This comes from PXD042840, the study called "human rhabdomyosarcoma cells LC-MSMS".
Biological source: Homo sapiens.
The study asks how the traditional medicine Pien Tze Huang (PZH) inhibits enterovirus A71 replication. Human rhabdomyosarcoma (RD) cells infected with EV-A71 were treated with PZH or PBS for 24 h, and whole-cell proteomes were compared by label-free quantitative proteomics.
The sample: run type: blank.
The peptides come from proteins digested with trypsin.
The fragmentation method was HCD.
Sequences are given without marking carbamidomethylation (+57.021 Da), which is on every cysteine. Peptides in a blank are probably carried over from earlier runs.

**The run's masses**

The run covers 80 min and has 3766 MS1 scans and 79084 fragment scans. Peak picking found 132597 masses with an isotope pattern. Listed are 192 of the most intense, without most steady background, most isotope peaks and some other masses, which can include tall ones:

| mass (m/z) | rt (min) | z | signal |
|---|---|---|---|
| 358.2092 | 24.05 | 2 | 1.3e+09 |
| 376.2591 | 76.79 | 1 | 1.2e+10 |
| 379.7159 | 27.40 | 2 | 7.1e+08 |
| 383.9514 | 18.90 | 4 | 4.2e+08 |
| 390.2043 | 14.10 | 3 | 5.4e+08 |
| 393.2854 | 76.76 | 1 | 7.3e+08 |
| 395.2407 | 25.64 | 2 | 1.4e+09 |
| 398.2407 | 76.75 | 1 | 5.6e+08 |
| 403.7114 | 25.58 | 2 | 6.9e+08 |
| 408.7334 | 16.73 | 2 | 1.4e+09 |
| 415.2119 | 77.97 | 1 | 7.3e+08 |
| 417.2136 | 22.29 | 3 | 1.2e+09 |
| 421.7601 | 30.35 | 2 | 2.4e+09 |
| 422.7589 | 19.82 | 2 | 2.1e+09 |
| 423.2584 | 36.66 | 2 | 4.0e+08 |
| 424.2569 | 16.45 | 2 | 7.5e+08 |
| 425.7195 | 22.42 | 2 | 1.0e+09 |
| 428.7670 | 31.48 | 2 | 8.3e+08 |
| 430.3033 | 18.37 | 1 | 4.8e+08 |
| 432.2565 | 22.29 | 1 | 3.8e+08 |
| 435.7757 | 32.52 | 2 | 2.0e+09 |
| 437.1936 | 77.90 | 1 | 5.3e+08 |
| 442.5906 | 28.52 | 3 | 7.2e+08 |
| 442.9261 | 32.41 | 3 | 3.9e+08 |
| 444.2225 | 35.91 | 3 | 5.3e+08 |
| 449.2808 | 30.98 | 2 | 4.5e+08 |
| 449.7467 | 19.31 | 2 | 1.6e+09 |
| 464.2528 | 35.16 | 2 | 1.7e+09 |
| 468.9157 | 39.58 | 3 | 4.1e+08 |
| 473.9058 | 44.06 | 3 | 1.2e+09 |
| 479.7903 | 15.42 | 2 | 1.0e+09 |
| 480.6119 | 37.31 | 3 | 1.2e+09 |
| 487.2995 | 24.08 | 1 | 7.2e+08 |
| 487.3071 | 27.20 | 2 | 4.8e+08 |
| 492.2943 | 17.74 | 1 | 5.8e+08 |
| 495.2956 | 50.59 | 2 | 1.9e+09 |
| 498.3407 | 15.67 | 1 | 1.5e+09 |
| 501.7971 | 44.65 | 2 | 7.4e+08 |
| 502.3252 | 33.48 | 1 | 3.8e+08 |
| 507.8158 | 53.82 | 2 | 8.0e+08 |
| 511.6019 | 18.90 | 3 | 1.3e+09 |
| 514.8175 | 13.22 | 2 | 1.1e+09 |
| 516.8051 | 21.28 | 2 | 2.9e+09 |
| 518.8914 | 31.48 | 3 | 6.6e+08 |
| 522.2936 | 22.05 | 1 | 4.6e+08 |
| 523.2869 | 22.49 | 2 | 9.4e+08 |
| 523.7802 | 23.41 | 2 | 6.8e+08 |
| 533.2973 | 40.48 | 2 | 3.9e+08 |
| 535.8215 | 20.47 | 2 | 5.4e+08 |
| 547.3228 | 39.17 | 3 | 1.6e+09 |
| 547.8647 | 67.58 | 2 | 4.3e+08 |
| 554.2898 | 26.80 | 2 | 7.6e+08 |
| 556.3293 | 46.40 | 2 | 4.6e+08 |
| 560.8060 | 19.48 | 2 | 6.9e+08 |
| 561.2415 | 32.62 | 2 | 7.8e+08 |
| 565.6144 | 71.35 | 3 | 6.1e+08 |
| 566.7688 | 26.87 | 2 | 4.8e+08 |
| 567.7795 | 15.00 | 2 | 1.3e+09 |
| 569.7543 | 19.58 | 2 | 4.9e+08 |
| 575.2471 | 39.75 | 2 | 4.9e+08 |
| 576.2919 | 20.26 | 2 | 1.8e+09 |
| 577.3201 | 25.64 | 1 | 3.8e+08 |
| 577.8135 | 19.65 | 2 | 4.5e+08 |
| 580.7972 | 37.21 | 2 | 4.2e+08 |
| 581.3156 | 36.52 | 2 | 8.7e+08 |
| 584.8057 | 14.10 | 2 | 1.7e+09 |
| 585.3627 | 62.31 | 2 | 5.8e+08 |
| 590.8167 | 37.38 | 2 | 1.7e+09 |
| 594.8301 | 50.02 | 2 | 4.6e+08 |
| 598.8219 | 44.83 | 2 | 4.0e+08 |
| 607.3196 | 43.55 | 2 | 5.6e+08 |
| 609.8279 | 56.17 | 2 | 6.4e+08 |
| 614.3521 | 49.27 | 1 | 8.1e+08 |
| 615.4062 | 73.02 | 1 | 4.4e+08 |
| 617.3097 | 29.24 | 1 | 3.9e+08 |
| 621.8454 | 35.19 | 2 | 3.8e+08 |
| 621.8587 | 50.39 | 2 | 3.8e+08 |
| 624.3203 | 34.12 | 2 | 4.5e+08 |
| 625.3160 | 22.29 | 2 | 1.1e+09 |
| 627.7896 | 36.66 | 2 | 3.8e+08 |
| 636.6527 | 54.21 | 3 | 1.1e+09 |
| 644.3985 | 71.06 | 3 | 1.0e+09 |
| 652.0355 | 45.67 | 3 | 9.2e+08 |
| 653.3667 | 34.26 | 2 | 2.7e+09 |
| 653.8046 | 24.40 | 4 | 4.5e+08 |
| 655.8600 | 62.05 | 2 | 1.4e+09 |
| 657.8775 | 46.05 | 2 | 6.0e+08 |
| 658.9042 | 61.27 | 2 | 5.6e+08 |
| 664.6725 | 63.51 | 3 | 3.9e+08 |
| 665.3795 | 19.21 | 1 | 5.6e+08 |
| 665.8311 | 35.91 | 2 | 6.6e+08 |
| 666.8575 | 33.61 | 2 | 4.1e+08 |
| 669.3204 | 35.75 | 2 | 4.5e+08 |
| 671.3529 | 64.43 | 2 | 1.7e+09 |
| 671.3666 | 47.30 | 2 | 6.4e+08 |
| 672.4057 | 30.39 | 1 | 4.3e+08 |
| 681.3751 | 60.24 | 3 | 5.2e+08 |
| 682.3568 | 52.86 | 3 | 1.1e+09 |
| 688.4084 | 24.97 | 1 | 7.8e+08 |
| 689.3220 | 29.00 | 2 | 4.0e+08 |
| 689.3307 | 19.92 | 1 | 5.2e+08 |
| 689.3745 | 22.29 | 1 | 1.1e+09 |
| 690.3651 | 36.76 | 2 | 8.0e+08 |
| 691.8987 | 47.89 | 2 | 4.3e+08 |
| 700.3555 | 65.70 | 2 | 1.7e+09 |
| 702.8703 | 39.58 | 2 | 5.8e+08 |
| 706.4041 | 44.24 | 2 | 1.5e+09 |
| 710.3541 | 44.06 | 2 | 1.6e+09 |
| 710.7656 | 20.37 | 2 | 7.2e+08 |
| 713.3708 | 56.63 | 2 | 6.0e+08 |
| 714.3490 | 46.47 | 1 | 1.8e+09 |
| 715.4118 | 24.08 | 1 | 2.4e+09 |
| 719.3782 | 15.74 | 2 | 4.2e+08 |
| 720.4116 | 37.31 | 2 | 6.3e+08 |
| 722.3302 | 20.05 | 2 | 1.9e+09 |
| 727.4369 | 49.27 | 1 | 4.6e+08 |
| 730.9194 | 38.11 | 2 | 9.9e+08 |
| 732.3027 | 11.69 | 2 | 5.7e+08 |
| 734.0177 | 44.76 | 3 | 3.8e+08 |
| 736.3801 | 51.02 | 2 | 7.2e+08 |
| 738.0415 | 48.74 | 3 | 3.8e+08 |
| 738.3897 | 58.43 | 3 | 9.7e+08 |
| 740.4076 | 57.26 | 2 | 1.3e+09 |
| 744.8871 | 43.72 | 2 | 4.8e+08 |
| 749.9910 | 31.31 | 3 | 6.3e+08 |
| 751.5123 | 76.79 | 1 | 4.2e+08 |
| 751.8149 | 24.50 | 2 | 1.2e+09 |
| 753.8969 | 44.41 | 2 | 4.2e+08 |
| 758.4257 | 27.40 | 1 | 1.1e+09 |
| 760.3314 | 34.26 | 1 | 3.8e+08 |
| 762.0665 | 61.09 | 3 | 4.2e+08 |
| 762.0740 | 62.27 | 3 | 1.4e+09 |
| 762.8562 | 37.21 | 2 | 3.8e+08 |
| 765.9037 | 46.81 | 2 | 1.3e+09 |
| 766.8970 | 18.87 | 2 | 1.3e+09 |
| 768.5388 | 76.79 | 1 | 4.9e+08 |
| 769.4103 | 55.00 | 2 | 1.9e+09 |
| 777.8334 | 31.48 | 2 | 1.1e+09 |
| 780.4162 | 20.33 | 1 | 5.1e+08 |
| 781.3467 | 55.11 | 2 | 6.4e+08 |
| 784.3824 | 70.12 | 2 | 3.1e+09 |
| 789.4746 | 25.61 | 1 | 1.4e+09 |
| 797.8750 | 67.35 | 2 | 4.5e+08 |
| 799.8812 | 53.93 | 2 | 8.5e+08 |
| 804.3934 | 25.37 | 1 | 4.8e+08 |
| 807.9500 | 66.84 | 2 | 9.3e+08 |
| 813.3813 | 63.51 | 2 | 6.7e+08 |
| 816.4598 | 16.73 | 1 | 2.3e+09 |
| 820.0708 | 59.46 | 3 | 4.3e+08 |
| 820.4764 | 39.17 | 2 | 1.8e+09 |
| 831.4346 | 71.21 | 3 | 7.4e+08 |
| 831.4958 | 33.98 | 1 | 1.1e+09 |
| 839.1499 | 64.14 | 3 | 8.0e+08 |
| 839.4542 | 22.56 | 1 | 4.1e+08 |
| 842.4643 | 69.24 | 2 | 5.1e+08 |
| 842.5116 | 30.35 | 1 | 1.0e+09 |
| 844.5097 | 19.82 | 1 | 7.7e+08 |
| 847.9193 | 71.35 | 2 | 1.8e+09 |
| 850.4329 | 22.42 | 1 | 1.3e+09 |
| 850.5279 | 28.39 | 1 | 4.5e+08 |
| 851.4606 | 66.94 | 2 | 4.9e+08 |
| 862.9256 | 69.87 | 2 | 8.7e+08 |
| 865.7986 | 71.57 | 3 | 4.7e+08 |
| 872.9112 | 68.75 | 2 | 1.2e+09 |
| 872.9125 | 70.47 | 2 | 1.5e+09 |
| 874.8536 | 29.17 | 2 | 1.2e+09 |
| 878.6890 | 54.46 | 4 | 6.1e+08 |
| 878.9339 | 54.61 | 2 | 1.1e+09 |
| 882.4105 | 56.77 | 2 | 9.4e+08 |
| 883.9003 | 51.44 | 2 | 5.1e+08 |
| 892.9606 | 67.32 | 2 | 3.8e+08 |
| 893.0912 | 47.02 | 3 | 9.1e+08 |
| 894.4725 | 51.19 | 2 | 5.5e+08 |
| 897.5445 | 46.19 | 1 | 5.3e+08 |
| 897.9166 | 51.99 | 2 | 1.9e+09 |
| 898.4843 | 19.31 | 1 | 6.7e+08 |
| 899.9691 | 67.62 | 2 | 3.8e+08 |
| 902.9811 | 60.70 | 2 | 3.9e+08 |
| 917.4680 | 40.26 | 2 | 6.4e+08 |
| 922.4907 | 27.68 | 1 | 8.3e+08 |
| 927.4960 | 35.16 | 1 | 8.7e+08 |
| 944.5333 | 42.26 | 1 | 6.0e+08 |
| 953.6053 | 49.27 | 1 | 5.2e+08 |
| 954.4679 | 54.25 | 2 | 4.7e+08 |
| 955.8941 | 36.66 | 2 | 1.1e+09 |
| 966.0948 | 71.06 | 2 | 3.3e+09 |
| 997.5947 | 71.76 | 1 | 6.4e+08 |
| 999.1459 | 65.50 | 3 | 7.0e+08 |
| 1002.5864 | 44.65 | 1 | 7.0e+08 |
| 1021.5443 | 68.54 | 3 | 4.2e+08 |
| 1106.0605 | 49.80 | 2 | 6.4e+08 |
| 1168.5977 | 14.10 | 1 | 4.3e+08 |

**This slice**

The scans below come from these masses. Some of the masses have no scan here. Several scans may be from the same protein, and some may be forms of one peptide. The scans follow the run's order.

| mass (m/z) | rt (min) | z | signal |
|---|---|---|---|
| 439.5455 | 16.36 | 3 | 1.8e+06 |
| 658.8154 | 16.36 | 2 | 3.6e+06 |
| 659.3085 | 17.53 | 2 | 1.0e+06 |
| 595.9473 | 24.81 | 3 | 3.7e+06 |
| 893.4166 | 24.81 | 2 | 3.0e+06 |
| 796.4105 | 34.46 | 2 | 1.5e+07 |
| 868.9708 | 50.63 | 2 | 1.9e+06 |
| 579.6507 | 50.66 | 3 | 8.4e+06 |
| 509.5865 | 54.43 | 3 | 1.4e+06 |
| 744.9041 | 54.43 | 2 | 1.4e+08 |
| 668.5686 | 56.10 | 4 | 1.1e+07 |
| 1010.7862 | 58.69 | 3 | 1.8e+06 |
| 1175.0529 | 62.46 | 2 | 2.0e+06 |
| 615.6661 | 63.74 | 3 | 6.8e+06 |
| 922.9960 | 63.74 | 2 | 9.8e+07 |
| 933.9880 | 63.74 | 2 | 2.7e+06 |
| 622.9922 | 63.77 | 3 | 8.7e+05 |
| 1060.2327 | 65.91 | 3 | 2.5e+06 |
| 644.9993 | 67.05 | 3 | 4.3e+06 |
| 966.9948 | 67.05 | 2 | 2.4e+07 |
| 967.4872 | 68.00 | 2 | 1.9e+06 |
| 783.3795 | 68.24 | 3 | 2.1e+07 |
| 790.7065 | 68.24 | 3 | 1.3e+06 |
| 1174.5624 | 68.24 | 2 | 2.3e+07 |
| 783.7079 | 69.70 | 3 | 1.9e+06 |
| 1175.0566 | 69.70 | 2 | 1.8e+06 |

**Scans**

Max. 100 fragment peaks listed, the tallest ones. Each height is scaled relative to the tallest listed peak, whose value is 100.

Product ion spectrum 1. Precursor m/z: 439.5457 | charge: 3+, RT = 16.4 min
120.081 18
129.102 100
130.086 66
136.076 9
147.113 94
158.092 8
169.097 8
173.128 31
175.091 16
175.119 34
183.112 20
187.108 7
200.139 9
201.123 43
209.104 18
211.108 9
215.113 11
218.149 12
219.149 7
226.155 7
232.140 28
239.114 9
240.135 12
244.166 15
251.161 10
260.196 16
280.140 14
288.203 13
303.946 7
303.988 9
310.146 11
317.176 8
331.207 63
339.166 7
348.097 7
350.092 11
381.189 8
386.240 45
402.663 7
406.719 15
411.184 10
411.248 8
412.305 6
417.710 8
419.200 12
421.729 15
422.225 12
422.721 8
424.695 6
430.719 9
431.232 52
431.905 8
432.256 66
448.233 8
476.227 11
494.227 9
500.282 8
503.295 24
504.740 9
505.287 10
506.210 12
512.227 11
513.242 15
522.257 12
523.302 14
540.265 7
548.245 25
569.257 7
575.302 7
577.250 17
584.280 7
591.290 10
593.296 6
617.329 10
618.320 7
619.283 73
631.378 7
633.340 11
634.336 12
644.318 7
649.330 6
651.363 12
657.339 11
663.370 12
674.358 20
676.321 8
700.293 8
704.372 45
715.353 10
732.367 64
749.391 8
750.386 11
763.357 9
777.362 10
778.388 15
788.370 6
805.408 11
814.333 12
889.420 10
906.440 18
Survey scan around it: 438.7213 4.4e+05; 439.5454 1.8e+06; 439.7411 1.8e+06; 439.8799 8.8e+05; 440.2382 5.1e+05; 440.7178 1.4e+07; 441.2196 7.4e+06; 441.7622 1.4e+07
Candidates:
* MAAHTMGNATVGR 99%
Source protein: Lamina-associated polypeptide 2, isoform alpha (TMPO, P42166)
Annotation: 158.092 y1-NH3, 175.091 a2, 175.119 y1, 215.113 y2-NH3, 232.140 y2, 280.140 internal AAH, 331.207 y3, 381.189 internal AAHT, 411.184 b4, 432.256 y4, 494.227 b5-H2O, 503.295 y5, 512.227 b5, 513.242 y10-H2O++, 522.257 y10++, 584.280 y12-H2O++, 593.296 y12++, 617.329 y6, 657.339 y7-NH3, 674.358 y7, 700.293 b7, 788.370 y8-NH3, 805.408 y8, 814.333 b8, 889.420 y9-NH3, 906.440 y9

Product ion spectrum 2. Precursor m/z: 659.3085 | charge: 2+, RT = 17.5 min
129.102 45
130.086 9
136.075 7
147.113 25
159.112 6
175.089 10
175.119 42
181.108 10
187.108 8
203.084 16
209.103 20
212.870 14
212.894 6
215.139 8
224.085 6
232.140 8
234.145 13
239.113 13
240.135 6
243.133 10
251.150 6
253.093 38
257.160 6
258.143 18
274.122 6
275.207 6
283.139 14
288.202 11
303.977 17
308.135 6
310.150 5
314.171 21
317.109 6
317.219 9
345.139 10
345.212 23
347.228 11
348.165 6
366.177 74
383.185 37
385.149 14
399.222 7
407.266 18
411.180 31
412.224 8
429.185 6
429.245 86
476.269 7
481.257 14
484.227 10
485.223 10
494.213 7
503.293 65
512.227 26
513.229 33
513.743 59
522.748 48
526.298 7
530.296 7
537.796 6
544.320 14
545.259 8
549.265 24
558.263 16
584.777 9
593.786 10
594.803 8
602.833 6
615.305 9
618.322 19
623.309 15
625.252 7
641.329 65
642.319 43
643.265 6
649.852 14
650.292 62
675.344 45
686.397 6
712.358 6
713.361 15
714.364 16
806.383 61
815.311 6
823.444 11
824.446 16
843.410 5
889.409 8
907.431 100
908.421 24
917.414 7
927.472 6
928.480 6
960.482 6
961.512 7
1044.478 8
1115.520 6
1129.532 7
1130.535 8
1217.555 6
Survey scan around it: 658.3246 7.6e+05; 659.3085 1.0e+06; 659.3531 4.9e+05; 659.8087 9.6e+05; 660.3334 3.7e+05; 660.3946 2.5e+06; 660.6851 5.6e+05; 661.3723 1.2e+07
Relative to scan 1, the neutral mass is about 0.99 Da heavier. Recurring here: that scan's b4, b5, y1, y2 and y5. Moved by the same mass: that scan's b8 to 815.311, y6 to 618.322, y7 to 675.344, y8 to 806.383, y9 to 907.431.
Candidates:
* MAAHTMGN[Deamidated]ATVGR 99%
Source protein: Lamina-associated polypeptide 2, isoform alpha (TMPO, P42166)
Annotation: 175.089 a2, 175.119 y1, 203.084 b2, 232.140 y2, 240.135 internal TVG-H2O, 258.143 internal TVG, 274.122 b3, 310.150 internal AHT, 345.139 internal GN[Deamidated]AT, 383.185 a4, 411.180 b4, 503.293 y5, 512.227 b5, 513.743 y10-H2O++, 522.748 y10++, 549.265 y11-H2O++, 558.263 y11++, 584.777 y12-H2O++, 593.786 y12++, 618.322 y6, 625.252 b6-H2O, 643.265 b6, 650.292 p-H2O++, 675.344 y7, 806.383 y8, 815.311 b8, 889.409 y9-H2O, 907.431 y9, 1044.478 y10, 1115.520 y11

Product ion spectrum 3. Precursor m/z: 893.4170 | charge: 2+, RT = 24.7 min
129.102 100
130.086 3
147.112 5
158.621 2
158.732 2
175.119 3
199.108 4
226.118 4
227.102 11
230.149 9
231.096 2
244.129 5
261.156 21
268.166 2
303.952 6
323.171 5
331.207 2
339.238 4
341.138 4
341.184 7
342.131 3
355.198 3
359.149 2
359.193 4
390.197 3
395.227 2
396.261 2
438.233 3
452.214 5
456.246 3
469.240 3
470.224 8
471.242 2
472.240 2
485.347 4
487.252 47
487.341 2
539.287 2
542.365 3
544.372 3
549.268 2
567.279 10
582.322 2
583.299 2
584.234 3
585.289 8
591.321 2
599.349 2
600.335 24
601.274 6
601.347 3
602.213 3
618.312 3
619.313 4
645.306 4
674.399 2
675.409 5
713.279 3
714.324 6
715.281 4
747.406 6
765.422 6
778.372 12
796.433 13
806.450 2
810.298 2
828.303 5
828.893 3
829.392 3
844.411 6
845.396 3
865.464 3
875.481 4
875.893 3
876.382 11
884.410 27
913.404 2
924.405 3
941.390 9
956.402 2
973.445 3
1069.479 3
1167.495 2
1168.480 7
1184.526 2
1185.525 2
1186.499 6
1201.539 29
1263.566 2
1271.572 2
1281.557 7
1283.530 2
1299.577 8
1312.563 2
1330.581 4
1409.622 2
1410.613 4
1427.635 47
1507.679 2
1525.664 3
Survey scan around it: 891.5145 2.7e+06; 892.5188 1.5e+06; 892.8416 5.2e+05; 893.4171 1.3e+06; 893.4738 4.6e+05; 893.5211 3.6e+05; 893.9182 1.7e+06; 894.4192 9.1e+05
Candidates:
* ETKPEPMEEDLPENK 99%
Source protein: Stress-induced-phosphoprotein 1 (STIP1, P31948)
Annotation: 129.102 y1-H2O, 130.086 y1-NH3, 147.112 y1, 199.108 internal PE-CO, 227.102 internal PE, 230.149 internal TK, 231.096 b2, 244.129 y2-NH3, 261.156 y2, 341.184 b3-H2O, 355.198 internal KPE, 359.193 b3, 390.197 y3, 438.233 b4-H2O, 456.246 b4, 469.240 y4-H2O, 470.224 y4-NH3, 487.252 y4, 567.279 b5-H2O, 582.322 y5-H2O, 584.234 internal PEPME, 585.289 b5, 600.335 y5, 601.274 y10++, 602.213 internal PMEED, 713.279 internal PEPMEE, 714.324 y12++, 778.372 y13++, 828.893 y14++, 829.392 y14++ isotope, 844.411 y7, 884.410 p-H2O++, 924.405 b8-H2O, 973.445 y8, 1168.480 b10-H2O, 1184.526 y10-NH3, 1185.525 y10-NH3 isotope, 1186.499 b10, 1201.539 y10, 1281.557 b11-H2O, 1299.577 b11, 1312.563 y11-H2O, 1330.581 y11, 1409.622 y12-H2O, 1410.613 y12-NH3, 1427.635 y12, 1507.679 b13-H2O, 1525.664 b13

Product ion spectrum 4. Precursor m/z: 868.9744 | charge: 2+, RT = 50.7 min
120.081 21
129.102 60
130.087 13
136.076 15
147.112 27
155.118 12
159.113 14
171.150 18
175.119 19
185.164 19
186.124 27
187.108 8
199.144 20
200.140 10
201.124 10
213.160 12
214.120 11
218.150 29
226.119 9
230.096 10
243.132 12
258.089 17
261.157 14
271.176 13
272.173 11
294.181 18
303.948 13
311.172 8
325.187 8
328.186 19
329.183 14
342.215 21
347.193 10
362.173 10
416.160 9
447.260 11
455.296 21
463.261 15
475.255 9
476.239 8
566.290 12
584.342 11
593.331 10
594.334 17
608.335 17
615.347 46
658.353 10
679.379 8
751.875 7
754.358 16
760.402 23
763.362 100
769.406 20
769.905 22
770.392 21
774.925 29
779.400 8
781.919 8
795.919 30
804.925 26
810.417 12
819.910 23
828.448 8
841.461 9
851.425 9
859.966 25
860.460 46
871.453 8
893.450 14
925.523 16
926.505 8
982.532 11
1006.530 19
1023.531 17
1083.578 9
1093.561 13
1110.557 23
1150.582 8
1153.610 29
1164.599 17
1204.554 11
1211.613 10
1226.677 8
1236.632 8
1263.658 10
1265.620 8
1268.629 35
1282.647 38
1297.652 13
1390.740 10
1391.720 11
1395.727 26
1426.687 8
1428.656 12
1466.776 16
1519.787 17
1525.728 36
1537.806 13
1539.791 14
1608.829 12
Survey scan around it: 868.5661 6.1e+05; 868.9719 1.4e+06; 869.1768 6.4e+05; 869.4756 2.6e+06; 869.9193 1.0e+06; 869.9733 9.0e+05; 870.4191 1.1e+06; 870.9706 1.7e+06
Candidates:
* KAAALEFLNRFEEAK 99%
Source protein: Stress-induced-phosphoprotein 1 (STIP1, P31948)
Annotation: 120.081 imm. F, 129.102 y1-H2O, 130.087 y1-NH3, 147.112 y1, 200.140 b2, 201.124 y2-NH3, 214.120 internal AAA, 218.150 y2, 271.176 b3, 325.187 b4-NH3, 329.183 y3-H2O, 342.215 b4, 347.193 y3, 455.296 b5, 476.239 y4, 584.342 b6, 751.875 b13-NH3++, 760.402 b13++, 769.406 y13++, 769.905 y13++ isotope, 779.400 y6, 795.919 b14++, 804.925 y14++, 859.966 p-H2O++, 860.460 p-NH3++, 893.450 y7, 1006.530 y8, 1153.610 y9, 1265.620 y10-NH3, 1282.647 y10, 1390.740 b12, 1395.727 y11, 1466.776 y12, 1519.787 b13, 1537.806 y13, 1608.829 y14

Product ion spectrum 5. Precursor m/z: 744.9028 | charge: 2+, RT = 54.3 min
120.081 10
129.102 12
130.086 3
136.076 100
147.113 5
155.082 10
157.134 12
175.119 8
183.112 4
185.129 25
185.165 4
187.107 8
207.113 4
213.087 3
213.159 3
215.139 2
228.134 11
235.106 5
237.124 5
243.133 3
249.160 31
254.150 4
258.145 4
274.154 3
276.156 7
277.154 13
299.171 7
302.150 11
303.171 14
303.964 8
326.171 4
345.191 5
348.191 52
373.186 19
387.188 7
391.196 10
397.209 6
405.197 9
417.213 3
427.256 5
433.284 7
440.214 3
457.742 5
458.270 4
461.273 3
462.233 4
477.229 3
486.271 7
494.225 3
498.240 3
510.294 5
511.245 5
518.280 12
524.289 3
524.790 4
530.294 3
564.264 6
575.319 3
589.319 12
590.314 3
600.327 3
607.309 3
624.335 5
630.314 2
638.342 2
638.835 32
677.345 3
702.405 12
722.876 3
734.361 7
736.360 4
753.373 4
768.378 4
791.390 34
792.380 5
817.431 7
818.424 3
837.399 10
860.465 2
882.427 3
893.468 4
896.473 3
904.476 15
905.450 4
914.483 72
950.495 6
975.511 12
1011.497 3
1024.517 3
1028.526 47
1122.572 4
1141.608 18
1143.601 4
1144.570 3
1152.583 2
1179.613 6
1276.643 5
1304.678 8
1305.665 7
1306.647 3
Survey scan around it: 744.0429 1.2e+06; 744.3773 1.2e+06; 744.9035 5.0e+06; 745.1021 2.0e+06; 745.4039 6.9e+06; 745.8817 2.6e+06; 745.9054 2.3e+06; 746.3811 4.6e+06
Candidates:
* LAYINPDLALEEK 99%
Source protein: Stress-induced-phosphoprotein 1 (STIP1, P31948)
Annotation: 129.102 y1-H2O, 130.086 y1-NH3, 136.076 imm. Y, 147.113 y1, 157.134 a2, 185.129 b2, 207.113 internal AY-CO, 213.087 internal PD, 215.139 internal LE-CO, 228.134 internal IN, 235.106 internal AY, 243.133 internal LE, 249.160 internal YI-CO, 258.145 y2-H2O, 276.156 y2, 277.154 internal YI, 326.171 internal PDL, 348.191 b3, 387.188 y3-H2O, 391.196 internal YIN, 397.209 internal PDLA, 405.197 y3, 427.256 internal LALE, 433.284 a4, 440.214 internal INPD, 457.742 y8++, 461.273 b4, 462.233 internal AYIN, 510.294 internal PDLAL, 518.280 y4, 575.319 b5, 589.319 y5, 702.405 y6, 817.431 y7, 896.473 y8-H2O, 914.483 y8, 1011.497 y9-NH3, 1028.526 y9, 1141.608 y10, 1304.678 y11

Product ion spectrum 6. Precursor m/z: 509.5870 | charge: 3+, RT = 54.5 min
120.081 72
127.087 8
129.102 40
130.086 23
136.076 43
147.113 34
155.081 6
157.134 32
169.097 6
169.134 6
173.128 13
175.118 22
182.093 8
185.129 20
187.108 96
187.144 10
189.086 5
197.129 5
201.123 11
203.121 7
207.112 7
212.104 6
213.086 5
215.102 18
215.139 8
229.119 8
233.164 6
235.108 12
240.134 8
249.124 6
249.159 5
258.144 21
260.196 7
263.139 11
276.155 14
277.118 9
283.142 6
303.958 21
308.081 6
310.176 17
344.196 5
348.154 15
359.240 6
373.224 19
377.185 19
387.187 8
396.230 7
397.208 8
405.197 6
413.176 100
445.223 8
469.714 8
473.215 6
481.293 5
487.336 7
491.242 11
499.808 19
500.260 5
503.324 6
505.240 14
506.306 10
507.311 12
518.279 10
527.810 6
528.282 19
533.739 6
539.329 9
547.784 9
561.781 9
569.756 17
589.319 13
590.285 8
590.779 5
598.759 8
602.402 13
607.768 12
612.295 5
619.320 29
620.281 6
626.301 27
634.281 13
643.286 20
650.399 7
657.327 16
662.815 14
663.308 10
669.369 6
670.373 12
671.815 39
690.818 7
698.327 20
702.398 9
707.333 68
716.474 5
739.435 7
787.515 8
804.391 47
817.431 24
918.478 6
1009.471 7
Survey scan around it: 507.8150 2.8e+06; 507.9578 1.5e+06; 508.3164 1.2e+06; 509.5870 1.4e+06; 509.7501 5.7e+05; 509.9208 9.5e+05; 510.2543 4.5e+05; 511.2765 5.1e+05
Compared with scan 5, this peptide measures about 37.95 Da heavier. The peaks in common include scan 5's b2, y1, y2, y3, y4, y5 and y6.
Candidates:
* LAYINPDLALEEK plus a calcium ion in place of two protons (+37.947 Da), site not determined 90%
Source protein: Stress-induced-phosphoprotein 1 (STIP1, P31948)
Annotation: 129.102 y1-H2O, 130.086 y1-NH3, 136.076 imm. Y, 147.113 y1, 157.134 a2, 185.129 b2, 258.144 y2-H2O, 276.155 y2, 387.187 y3-H2O, 405.197 y3, 518.279 y4, 533.739 y9++, 589.319 y5, 590.285 y10++, 662.815 y11-H2O++, 663.308 y11-NH3++, 671.815 y11++, 698.327 y12-H2O++, 702.398 y6, 707.333 y12++, 1009.471 b9

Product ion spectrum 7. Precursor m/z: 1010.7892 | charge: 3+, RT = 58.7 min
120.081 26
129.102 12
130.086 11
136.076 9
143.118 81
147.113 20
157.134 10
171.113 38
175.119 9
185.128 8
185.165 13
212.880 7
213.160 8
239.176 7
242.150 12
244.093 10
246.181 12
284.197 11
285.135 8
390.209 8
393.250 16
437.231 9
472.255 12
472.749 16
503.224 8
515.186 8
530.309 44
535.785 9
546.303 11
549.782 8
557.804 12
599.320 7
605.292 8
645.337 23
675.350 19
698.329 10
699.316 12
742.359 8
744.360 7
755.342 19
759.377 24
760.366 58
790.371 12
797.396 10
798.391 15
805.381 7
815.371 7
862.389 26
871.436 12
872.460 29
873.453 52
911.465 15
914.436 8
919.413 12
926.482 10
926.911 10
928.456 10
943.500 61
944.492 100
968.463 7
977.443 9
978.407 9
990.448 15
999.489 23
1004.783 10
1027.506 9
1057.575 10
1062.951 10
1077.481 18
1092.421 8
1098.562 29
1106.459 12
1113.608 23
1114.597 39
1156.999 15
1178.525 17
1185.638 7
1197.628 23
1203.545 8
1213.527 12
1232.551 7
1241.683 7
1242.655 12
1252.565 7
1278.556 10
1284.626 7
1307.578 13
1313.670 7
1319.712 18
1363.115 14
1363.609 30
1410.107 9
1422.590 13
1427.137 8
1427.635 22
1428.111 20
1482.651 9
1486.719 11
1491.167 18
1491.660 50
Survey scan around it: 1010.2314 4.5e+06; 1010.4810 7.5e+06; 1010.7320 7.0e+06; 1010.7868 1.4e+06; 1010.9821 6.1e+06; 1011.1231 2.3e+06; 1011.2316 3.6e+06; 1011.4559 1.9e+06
Candidates:
* VLDNYLTSPLPEEVDETSAEDEGVSQR, carrying a potassium ion in place of a proton (+37.956 Da) at an undetermined site 90%
Source protein: Chloride intracellular channel protein 1 (CLIC1, O00299)
Annotation: 136.076 imm. Y, 175.119 y1, 185.165 a2, 213.160 b2, 390.209 y3, 472.255 y4-NH3, 546.303 y5, 605.292 b5, 675.350 y6, 790.371 y7, 919.413 y8, 990.448 y9, 1004.783 p-H2O+++, 1062.951 y19++, 1077.481 y10, 1106.459 y20++, 1156.999 y21++, 1178.525 y11, 1213.527 y22++, 1307.578 y12, 1363.609 b12-NH3, 1422.590 y13, 1491.660 b13-H2O

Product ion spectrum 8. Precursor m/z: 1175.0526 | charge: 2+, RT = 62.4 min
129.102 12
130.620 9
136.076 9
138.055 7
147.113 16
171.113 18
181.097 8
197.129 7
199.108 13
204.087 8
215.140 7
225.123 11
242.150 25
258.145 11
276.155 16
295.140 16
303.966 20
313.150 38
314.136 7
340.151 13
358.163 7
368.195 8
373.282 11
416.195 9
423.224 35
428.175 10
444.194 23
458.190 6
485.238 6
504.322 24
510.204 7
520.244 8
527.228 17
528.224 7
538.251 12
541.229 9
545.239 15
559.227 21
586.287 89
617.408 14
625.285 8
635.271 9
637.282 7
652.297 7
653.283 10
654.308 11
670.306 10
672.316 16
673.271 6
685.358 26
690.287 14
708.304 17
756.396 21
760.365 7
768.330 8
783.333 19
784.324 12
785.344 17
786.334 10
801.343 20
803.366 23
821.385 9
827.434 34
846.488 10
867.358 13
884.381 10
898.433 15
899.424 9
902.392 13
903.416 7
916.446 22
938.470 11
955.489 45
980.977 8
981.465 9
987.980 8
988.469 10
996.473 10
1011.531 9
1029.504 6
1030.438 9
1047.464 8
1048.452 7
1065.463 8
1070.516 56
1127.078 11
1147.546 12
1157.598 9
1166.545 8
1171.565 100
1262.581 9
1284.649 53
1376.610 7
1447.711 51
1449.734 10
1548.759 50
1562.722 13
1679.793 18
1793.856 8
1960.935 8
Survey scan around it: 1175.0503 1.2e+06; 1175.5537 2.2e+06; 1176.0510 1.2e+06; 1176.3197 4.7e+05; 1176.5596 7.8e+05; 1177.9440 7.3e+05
Candidates:
* ELDPTNMTYITN[Deamidated]QAAVYFEK 99%
Source protein: Stress-induced-phosphoprotein 1 (STIP1, P31948)
Annotation: 129.102 y1-H2O, 136.076 imm. Y, 147.113 y1, 171.113 internal AV, 181.097 internal PT-H2O, 199.108 internal PT, 215.140 a2, 225.123 b2-H2O, 242.150 internal AAV, 258.145 y2-H2O, 276.155 y2, 295.140 internal PTN-H2O, 313.150 internal PTN, 314.136 internal DPT, 340.151 b3-H2O, 358.163 b3, 423.224 y3, 428.175 internal DPTN, 444.194 internal PTNM, 510.204 internal NMTY, 538.251 b5-H2O, 545.239 internal PTNMT, 586.287 y4, 652.297 b6-H2O, 653.283 b6-NH3, 670.306 b6, 685.358 y5, 708.304 internal PTNMTY, 756.396 y6, 783.333 b7-H2O, 784.324 b7-NH3, 801.343 b7, 827.434 y7, 884.381 b8-H2O, 902.392 b8, 938.470 y8-NH3, 955.489 y8, 996.473 y17++, 1065.463 b9, 1070.516 y9, 1166.545 p-NH3++, 1171.565 y10, 1284.649 y11, 1376.610 b12-H2O, 1447.711 y12, 1548.759 y13, 1679.793 y14, 1793.856 y15

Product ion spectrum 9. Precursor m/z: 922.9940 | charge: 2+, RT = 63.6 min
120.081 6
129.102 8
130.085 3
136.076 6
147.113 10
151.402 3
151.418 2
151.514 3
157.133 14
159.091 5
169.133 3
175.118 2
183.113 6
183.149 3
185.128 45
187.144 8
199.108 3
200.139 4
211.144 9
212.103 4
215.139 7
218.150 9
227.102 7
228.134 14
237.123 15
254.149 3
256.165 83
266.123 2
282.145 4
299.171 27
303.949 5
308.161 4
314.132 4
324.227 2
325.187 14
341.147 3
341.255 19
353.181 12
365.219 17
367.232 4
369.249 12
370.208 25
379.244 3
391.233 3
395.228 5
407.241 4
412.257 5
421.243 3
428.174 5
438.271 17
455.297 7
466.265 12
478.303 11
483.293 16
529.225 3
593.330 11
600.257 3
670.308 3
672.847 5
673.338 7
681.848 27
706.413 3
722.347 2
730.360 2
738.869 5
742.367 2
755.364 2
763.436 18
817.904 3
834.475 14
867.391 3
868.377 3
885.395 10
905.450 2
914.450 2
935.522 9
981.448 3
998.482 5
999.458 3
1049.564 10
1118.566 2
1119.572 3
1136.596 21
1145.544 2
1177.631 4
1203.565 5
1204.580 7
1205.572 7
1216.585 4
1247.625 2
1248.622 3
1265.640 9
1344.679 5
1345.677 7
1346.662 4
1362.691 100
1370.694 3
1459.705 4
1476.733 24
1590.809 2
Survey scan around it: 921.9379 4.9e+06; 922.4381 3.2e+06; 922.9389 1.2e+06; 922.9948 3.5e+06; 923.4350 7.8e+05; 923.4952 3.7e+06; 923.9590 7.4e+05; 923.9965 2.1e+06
Candidates:
* LAALNPESNTAGLDIFAK 99%
Source protein: Chloride intracellular channel protein 1 (CLIC1, O00299)
Annotation: 120.081 imm. F, 129.102 y1-H2O, 130.085 y1-NH3, 147.113 y1, 157.133 a2, 185.128 b2, 199.108 internal PE-CO, 200.139 y2-H2O, 212.103 internal NP, 218.150 y2, 227.102 internal PE, 228.134 internal LN, 256.165 b3, 299.171 internal ALN, 314.132 internal PES, 325.187 internal LNP, 341.147 internal NPE, 341.255 a4, 365.219 y3, 369.249 b4, 370.208 internal AALN, 455.297 a5, 466.265 b5-NH3, 478.303 y4, 483.293 b5, 529.225 internal PESNT, 593.330 y5, 672.847 y13-H2O++, 673.338 y13-NH3++, 681.848 y13++, 706.413 y6, 730.360 y14-NH3++, 738.869 y14++, 763.436 y7, 834.475 y8, 935.522 y9, 1049.564 y10, 1119.572 y11-NH3, 1136.596 y11, 1247.625 y12-H2O, 1248.622 y12-NH3, 1265.640 y12, 1344.679 y13-H2O, 1345.677 y13-H2O isotope, 1362.691 y13, 1459.705 y14-NH3, 1476.733 y14

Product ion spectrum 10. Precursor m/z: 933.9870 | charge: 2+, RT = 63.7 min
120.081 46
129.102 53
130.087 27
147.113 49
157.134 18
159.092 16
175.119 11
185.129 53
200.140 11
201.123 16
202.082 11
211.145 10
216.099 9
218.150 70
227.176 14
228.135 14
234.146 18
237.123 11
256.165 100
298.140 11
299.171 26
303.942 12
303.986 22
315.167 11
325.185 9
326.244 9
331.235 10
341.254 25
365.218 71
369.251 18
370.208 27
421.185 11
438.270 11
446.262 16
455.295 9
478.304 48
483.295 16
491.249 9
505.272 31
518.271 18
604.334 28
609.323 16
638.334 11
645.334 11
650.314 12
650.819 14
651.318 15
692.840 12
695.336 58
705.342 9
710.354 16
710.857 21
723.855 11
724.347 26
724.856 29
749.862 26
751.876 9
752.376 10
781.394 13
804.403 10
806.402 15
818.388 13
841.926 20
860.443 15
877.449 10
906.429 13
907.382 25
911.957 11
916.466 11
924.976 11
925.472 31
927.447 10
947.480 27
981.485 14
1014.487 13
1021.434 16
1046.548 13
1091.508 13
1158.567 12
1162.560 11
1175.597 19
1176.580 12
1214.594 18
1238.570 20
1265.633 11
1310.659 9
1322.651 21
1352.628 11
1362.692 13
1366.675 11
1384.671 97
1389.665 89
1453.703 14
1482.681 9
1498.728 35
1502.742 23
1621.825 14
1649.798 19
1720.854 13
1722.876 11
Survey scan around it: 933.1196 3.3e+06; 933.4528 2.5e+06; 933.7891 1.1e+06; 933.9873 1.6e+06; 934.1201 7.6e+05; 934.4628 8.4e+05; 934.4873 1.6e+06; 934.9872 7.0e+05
Against scan 9, this peptide measures about 21.99 Da heavier. Shared peaks include scan 9's b2, b3, b4, b5, y1, y2, y3 and y4. Shifted by that mass, divided by the ion's charge: that scan's y13 to 1384.671, y13++ to 692.840, y14 to 1498.728, y14++ to 749.862.
Candidates:
* LAALNPESNTAGLDIFAK with a sodium ion in place of a proton (+21.982 Da); the site is not settled 90%
Source protein: Chloride intracellular channel protein 1 (CLIC1, O00299)
Annotation: 120.081 imm. F, 129.102 y1-H2O, 130.087 y1-NH3, 147.113 y1, 157.134 a2, 185.129 b2, 200.140 y2-H2O, 201.123 y2-NH3, 202.082 internal SN, 216.099 internal NT, 218.150 y2, 228.135 internal LN, 256.165 b3, 299.171 internal ALN, 325.185 internal LNP, 341.254 a4, 365.218 y3, 369.251 b4, 370.208 internal AALN, 455.295 a5, 478.304 y4, 483.295 b5, 692.840 y13++, 749.862 y14++, 806.402 y15++, 841.926 y16++, 877.449 y17++, 924.976 p-H2O++, 925.472 p-NH3++, 1366.675 y13-H2O, 1384.671 y13, 1389.665 b14, 1498.728 y14, 1502.742 b15, 1621.825 a16, 1649.798 b16, 1720.854 b17

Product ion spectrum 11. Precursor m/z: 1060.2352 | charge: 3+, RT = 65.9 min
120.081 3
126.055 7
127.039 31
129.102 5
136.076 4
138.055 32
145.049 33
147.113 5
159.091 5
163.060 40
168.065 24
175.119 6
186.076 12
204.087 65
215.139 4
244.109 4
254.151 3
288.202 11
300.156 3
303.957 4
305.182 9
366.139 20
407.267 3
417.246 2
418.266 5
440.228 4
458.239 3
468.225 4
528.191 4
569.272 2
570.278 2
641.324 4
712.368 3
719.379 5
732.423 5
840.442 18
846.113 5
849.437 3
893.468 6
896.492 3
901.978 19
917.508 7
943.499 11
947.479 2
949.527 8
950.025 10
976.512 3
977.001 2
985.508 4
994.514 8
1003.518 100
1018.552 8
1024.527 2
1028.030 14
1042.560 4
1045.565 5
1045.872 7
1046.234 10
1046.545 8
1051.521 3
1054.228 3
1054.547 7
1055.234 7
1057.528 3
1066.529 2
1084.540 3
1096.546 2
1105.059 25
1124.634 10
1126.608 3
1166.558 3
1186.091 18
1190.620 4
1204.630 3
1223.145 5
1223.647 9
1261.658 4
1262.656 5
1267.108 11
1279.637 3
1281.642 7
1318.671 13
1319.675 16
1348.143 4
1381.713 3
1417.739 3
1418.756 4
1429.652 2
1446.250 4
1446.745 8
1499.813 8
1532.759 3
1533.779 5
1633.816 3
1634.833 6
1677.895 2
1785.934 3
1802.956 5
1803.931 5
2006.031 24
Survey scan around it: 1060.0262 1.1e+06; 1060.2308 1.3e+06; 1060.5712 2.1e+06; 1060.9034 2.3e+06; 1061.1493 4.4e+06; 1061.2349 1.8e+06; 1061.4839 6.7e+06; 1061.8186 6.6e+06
Candidates:
* VLTLSERPLDFLDLERPPTTPQNEEIR 90%
Source protein: Mitochondrial fission factor (MFF, Q9GZY8)
Annotation: 120.081 imm. F, 175.119 y1, 288.202 y2, 417.246 y3, 641.324 y11++, 719.379 y12++, 840.442 y14++, 949.527 b16++, 950.025 b16++ isotope, 1028.030 y17++, 1054.228 p-H2O+++, 1054.547 p-NH3+++, 1124.634 b10, 1190.620 y20++, 1281.642 y11, 1381.713 b24++, 1446.250 b25++, 1446.745 b25++ isotope, 1499.813 b13
Likely also present: EIGWTDVGGWTGQGGSILGTK/2 at m/z 1060.03, with 147.113 y1, 300.156 b3, 305.182 y3, 418.266 y4, 732.423 y8, 917.508 y10, 1018.552 y11, 1204.630 y12, 1261.658 y13, 1318.671 y14, 1417.739 y15, 1633.816 y17

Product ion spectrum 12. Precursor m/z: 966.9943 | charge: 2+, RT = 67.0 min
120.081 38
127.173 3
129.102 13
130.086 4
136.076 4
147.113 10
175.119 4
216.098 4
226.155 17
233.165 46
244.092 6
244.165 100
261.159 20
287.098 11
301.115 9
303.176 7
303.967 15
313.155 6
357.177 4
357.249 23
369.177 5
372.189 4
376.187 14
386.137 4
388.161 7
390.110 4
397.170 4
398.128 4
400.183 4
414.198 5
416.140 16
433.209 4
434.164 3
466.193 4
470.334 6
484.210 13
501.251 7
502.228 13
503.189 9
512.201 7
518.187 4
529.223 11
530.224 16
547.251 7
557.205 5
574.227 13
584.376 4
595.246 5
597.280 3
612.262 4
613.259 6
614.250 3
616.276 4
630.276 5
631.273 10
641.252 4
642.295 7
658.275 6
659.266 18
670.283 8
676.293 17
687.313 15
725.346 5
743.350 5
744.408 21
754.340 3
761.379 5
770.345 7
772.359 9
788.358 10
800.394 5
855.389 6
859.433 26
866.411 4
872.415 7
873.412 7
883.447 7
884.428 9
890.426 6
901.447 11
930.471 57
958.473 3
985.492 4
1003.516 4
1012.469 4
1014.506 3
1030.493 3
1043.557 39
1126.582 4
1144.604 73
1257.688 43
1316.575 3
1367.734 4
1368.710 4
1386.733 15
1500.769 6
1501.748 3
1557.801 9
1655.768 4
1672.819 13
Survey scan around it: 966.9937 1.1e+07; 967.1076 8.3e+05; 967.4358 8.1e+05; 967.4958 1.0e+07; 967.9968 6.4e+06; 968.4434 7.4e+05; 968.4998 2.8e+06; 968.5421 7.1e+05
Candidates:
* FLDGNELTLADCNLLPK 99%
Source protein: Chloride intracellular channel protein 1 (CLIC1, O00299)
Annotation: 120.081 imm. F, 129.102 y1-H2O, 130.086 y1-NH3, 147.113 y1, 216.098 internal NE-CO, 226.155 y2-H2O, 233.165 a2, 244.092 internal NE, 244.165 y2, 261.159 b2, 287.098 internal DGN, 301.115 internal GNE, 357.177 internal NEL, 357.249 y3, 376.187 b3, 390.110 internal DCN, 400.183 internal LDGN, 414.198 internal GNEL, 416.140 internal DGNE, 433.209 b4, 470.334 y4, 501.251 internal CNLL, 503.189 internal DCNL, 530.224 b5-NH3, 547.251 b5, 584.376 y5, 659.266 b6-NH3, 676.293 b6, 744.408 y6, 772.359 b7-NH3, 859.433 y7, 872.415 b8-H2O, 873.412 b8-H2O isotope, 890.426 b8, 930.471 y8, 958.473 p-NH3++, 985.492 b9-H2O, 1003.516 b9, 1043.557 y9, 1144.604 y10, 1257.688 y11, 1368.710 y12-H2O, 1386.733 y12, 1500.769 y13, 1557.801 y14, 1672.819 y15

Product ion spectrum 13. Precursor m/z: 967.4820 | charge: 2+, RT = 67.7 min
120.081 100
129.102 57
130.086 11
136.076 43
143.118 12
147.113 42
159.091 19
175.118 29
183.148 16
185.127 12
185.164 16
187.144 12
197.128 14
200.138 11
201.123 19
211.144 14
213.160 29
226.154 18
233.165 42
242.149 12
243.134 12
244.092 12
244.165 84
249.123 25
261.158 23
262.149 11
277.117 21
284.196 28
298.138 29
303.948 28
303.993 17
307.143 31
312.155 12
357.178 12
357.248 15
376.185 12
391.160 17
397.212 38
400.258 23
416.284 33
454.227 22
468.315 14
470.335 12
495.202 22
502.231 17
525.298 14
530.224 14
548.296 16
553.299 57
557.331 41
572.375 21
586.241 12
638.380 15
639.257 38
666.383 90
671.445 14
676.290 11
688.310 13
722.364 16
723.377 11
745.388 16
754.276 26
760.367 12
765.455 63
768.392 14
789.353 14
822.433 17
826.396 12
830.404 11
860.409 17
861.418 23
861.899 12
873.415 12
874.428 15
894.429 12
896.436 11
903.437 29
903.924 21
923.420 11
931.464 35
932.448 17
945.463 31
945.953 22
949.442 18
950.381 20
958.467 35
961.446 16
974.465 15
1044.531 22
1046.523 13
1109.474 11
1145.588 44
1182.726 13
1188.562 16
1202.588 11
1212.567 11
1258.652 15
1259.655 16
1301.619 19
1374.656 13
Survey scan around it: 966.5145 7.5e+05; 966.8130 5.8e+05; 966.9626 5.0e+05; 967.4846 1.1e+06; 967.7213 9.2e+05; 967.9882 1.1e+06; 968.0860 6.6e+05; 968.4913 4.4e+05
Compared with scan 12, the neutral mass is about 0.98 Da heavier. Recurring here: that scan's b2, b3, b6, y1, y2, y3 and y4. Shifted by that mass: scan 12's y6 to 745.388, y7 to 860.409, y8 to 931.464, y9 to 1044.531, y10 to 1145.588.
Candidates:
* FLDGNELTLADCN[Deamidated]LLPK 99%
Source protein: Chloride intracellular channel protein 1 (CLIC1, O00299)
Annotation: 120.081 imm. F, 129.102 y1-H2O, 130.086 y1-NH3, 147.113 y1, 226.154 y2-H2O, 233.165 a2, 244.165 y2, 261.158 b2, 357.178 internal NEL, 357.248 y3, 376.185 b3, 470.335 y4, 502.231 internal CN[Deamidated]LL, 530.224 b5-NH3, 676.290 b6, 745.388 y6, 860.409 y7, 931.464 y8, 958.467 p-H2O++, 1044.531 y9, 1145.588 y10, 1258.652 y11, 1259.655 y11 isotope

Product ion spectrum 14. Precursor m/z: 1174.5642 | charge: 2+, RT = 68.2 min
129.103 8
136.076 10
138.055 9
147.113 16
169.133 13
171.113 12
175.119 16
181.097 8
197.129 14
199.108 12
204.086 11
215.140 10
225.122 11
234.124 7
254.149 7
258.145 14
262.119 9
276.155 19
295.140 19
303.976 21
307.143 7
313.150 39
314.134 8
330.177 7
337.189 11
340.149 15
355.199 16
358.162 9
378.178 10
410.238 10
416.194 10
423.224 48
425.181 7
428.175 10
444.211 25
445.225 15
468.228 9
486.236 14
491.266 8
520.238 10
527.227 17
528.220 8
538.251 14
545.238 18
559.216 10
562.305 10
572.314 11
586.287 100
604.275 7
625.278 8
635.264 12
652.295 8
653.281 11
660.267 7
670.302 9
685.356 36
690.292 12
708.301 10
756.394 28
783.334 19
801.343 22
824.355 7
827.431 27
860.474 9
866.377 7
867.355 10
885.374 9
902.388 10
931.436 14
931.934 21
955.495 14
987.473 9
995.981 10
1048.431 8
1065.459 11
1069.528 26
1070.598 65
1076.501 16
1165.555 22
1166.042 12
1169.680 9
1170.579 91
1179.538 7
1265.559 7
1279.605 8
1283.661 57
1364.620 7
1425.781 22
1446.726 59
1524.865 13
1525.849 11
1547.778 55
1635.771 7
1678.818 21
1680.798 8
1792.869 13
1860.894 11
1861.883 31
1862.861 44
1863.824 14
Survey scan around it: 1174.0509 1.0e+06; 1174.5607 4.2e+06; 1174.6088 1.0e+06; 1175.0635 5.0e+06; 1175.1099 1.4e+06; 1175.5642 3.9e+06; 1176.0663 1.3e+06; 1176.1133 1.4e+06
Relative to scan 8, this peptide measures about 0.98 Da lighter. Recurring here: that scan's y1, y2, y3, y4, y5, y6, y7 and y8. Moved by the same mass: that scan's y9 to 1069.528, y10 to 1170.579, y11 to 1283.661, y12 to 1446.726, y13 to 1547.778.
Candidates:
* ELDPTNMTYITNQAAVYFEK 99%
Source protein: Stress-induced-phosphoprotein 1 (STIP1, P31948)
Annotation: 129.103 y1-H2O, 136.076 imm. Y, 147.113 y1, 171.113 internal AV, 181.097 internal PT-H2O, 199.108 internal PT, 215.140 a2, 225.122 b2-H2O, 258.145 y2-H2O, 276.155 y2, 295.140 internal PTN-H2O, 313.150 internal PTN, 314.134 internal DPT, 340.149 b3-H2O, 358.162 b3, 423.224 y3, 428.175 internal DPTN, 538.251 b5-H2O, 545.238 internal PTNMT, 586.287 y4, 652.295 b6-H2O, 653.281 b6-NH3, 670.302 b6, 685.356 y5, 708.301 internal PTNMTY, 756.394 y6, 783.334 b7-H2O, 801.343 b7, 827.431 y7, 885.374 b8-NH3, 902.388 b8, 955.495 y8, 987.473 y17-NH3++, 995.981 y17++, 1048.431 b9-NH3, 1065.459 b9, 1069.528 y9, 1165.555 p-H2O++, 1166.042 p-NH3++, 1170.579 y10, 1283.661 y11, 1446.726 y12, 1547.778 y13, 1678.818 y14, 1792.869 y15

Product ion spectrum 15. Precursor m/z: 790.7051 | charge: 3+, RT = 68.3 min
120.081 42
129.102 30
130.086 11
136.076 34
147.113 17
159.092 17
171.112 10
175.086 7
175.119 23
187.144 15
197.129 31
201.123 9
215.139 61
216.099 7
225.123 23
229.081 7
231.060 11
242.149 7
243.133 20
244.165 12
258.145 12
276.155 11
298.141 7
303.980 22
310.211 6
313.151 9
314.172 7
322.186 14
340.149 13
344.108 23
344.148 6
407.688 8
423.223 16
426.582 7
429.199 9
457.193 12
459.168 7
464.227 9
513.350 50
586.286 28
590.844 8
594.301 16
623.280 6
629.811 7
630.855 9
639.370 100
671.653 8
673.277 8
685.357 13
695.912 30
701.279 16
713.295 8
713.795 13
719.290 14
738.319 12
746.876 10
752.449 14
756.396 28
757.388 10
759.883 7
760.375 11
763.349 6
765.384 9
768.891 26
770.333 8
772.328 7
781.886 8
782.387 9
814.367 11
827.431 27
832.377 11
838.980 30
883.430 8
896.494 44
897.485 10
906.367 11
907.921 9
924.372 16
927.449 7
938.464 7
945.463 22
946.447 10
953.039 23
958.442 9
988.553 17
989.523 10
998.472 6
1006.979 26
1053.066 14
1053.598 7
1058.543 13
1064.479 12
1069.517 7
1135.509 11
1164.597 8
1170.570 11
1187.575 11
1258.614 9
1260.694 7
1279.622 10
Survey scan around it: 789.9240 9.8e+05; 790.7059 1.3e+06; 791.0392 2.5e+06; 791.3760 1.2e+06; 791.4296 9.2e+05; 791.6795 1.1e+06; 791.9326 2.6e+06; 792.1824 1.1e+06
Candidates: unknown

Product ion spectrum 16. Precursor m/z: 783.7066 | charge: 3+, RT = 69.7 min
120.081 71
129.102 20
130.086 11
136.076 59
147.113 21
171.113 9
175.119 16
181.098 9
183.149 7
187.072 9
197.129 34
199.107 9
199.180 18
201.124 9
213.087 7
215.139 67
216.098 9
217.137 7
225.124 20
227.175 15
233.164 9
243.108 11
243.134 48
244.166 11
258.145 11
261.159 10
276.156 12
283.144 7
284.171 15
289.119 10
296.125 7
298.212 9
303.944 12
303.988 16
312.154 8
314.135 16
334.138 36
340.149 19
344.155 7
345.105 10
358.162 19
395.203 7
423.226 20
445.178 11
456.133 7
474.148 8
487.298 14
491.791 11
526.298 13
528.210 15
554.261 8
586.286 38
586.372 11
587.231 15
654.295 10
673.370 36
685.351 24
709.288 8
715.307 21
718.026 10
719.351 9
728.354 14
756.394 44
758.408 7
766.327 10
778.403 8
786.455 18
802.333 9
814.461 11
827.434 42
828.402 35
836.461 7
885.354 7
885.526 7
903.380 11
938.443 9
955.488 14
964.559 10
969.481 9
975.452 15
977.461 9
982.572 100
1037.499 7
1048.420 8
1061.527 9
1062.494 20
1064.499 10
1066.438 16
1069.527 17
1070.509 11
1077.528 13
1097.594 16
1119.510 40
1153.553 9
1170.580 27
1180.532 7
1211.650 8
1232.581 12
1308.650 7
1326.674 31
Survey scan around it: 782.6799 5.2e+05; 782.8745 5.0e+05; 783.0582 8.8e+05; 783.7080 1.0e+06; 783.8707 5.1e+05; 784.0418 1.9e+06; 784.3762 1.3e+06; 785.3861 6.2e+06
Same neutral mass as scan 8, in a different charge state, but 7 min later. A modification may sit on another residue here, which would move the fragments between the two sites. The peaks in common include scan 8's y1, y2, y3, y4, y5, y6, y7 and y8.
Candidates:
* ELDPTN[Deamidated]MTYITNQAAVYFEK 95%
Source protein: Stress-induced-phosphoprotein 1 (STIP1, P31948)
Annotation: 120.081 imm. F, 129.102 y1-H2O, 130.086 y1-NH3, 136.076 imm. Y, 147.113 y1, 215.139 a2, 225.124 b2-H2O, 243.134 b2, 258.145 y2-H2O, 276.156 y2, 296.125 internal DPT-H2O, 314.135 internal DPT, 340.149 b3-H2O, 344.155 internal TNQ, 358.162 b3, 423.226 y3, 445.178 internal PTN[Deamidated]M, 586.286 y4, 685.351 y5, 709.288 internal PTN[Deamidated]MTY, 756.394 y6, 802.333 b7, 827.434 y7, 885.354 b8-H2O, 903.380 b8, 955.488 y8, 1048.420 b9-H2O, 1066.438 b9, 1069.527 y9, 1153.553 y10-NH3, 1170.580 y10

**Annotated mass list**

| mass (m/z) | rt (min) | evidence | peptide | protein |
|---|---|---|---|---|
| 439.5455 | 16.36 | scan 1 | MAAHTMGNATVGR | TMPO |
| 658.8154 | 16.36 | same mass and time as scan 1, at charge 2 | MAAHTMGNATVGR | TMPO |
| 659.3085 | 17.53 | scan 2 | MAAHTMGN[Deamidated]ATVGR | TMPO |
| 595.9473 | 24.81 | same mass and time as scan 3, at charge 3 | ETKPEPMEEDLPENK | STIP1 |
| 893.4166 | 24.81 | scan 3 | ETKPEPMEEDLPENK | STIP1 |
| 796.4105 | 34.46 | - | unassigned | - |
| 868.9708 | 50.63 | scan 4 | KAAALEFLNRFEEAK | STIP1 |
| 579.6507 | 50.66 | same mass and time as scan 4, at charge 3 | KAAALEFLNRFEEAK | STIP1 |
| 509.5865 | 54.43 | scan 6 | LAYINPDLALEEK with a calcium ion in place of two protons (+37.947 Da); the site is not settled | STIP1 |
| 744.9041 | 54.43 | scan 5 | LAYINPDLALEEK | STIP1 |
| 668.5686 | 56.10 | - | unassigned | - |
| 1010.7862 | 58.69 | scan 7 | VLDNYLTSPLPEEVDETSAEDEGVSQR and a potassium ion in place of a proton (+37.956 Da), position not fixed by the fragments | CLIC1 |
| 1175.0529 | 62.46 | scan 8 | ELDPTNMTYITN[Deamidated]QAAVYFEK | STIP1 |
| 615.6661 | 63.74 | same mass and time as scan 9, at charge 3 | LAALNPESNTAGLDIFAK | CLIC1 |
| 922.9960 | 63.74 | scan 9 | LAALNPESNTAGLDIFAK | CLIC1 |
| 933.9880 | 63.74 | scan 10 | LAALNPESNTAGLDIFAK plus a sodium ion in place of a proton (+21.982 Da), site not determined | CLIC1 |
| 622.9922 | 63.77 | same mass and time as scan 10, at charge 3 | LAALNPESNTAGLDIFAK + a sodium ion in place of a proton (+21.982 Da) (site open) | CLIC1 |
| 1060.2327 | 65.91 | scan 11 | VLTLSERPLDFLDLERPPTTPQNEEIR | MFF |
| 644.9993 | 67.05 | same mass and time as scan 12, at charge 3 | FLDGNELTLADCNLLPK | CLIC1 |
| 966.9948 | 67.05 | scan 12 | FLDGNELTLADCNLLPK | CLIC1 |
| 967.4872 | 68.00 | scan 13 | FLDGNELTLADCN[Deamidated]LLPK | CLIC1 |
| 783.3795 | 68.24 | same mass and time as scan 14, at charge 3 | ELDPTNMTYITNQAAVYFEK | STIP1 |
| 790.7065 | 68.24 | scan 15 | unassigned | - |
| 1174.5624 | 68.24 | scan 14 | ELDPTNMTYITNQAAVYFEK | STIP1 |
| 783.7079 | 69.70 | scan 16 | ELDPTN[Deamidated]MTYITNQAAVYFEK | STIP1 |
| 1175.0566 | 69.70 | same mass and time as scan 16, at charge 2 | ELDPTN[Deamidated]MTYITNQAAVYFEK | STIP1 |

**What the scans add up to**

- Scans 3, 4, 5, 6, 8, 14 and 16: 4 peptides of Stress-induced-phosphoprotein 1 (STIP1, P31948). These scans cover residues 78-92, 208-222, 253-272 and 352-364 of its 543 residues.
- Scans 7, 9, 10, 12 and 13: 3 peptides of Chloride intracellular channel protein 1 (CLIC1, O00299). These scans cover residues 96-113, 139-165 and 167-183 of its 241 residues.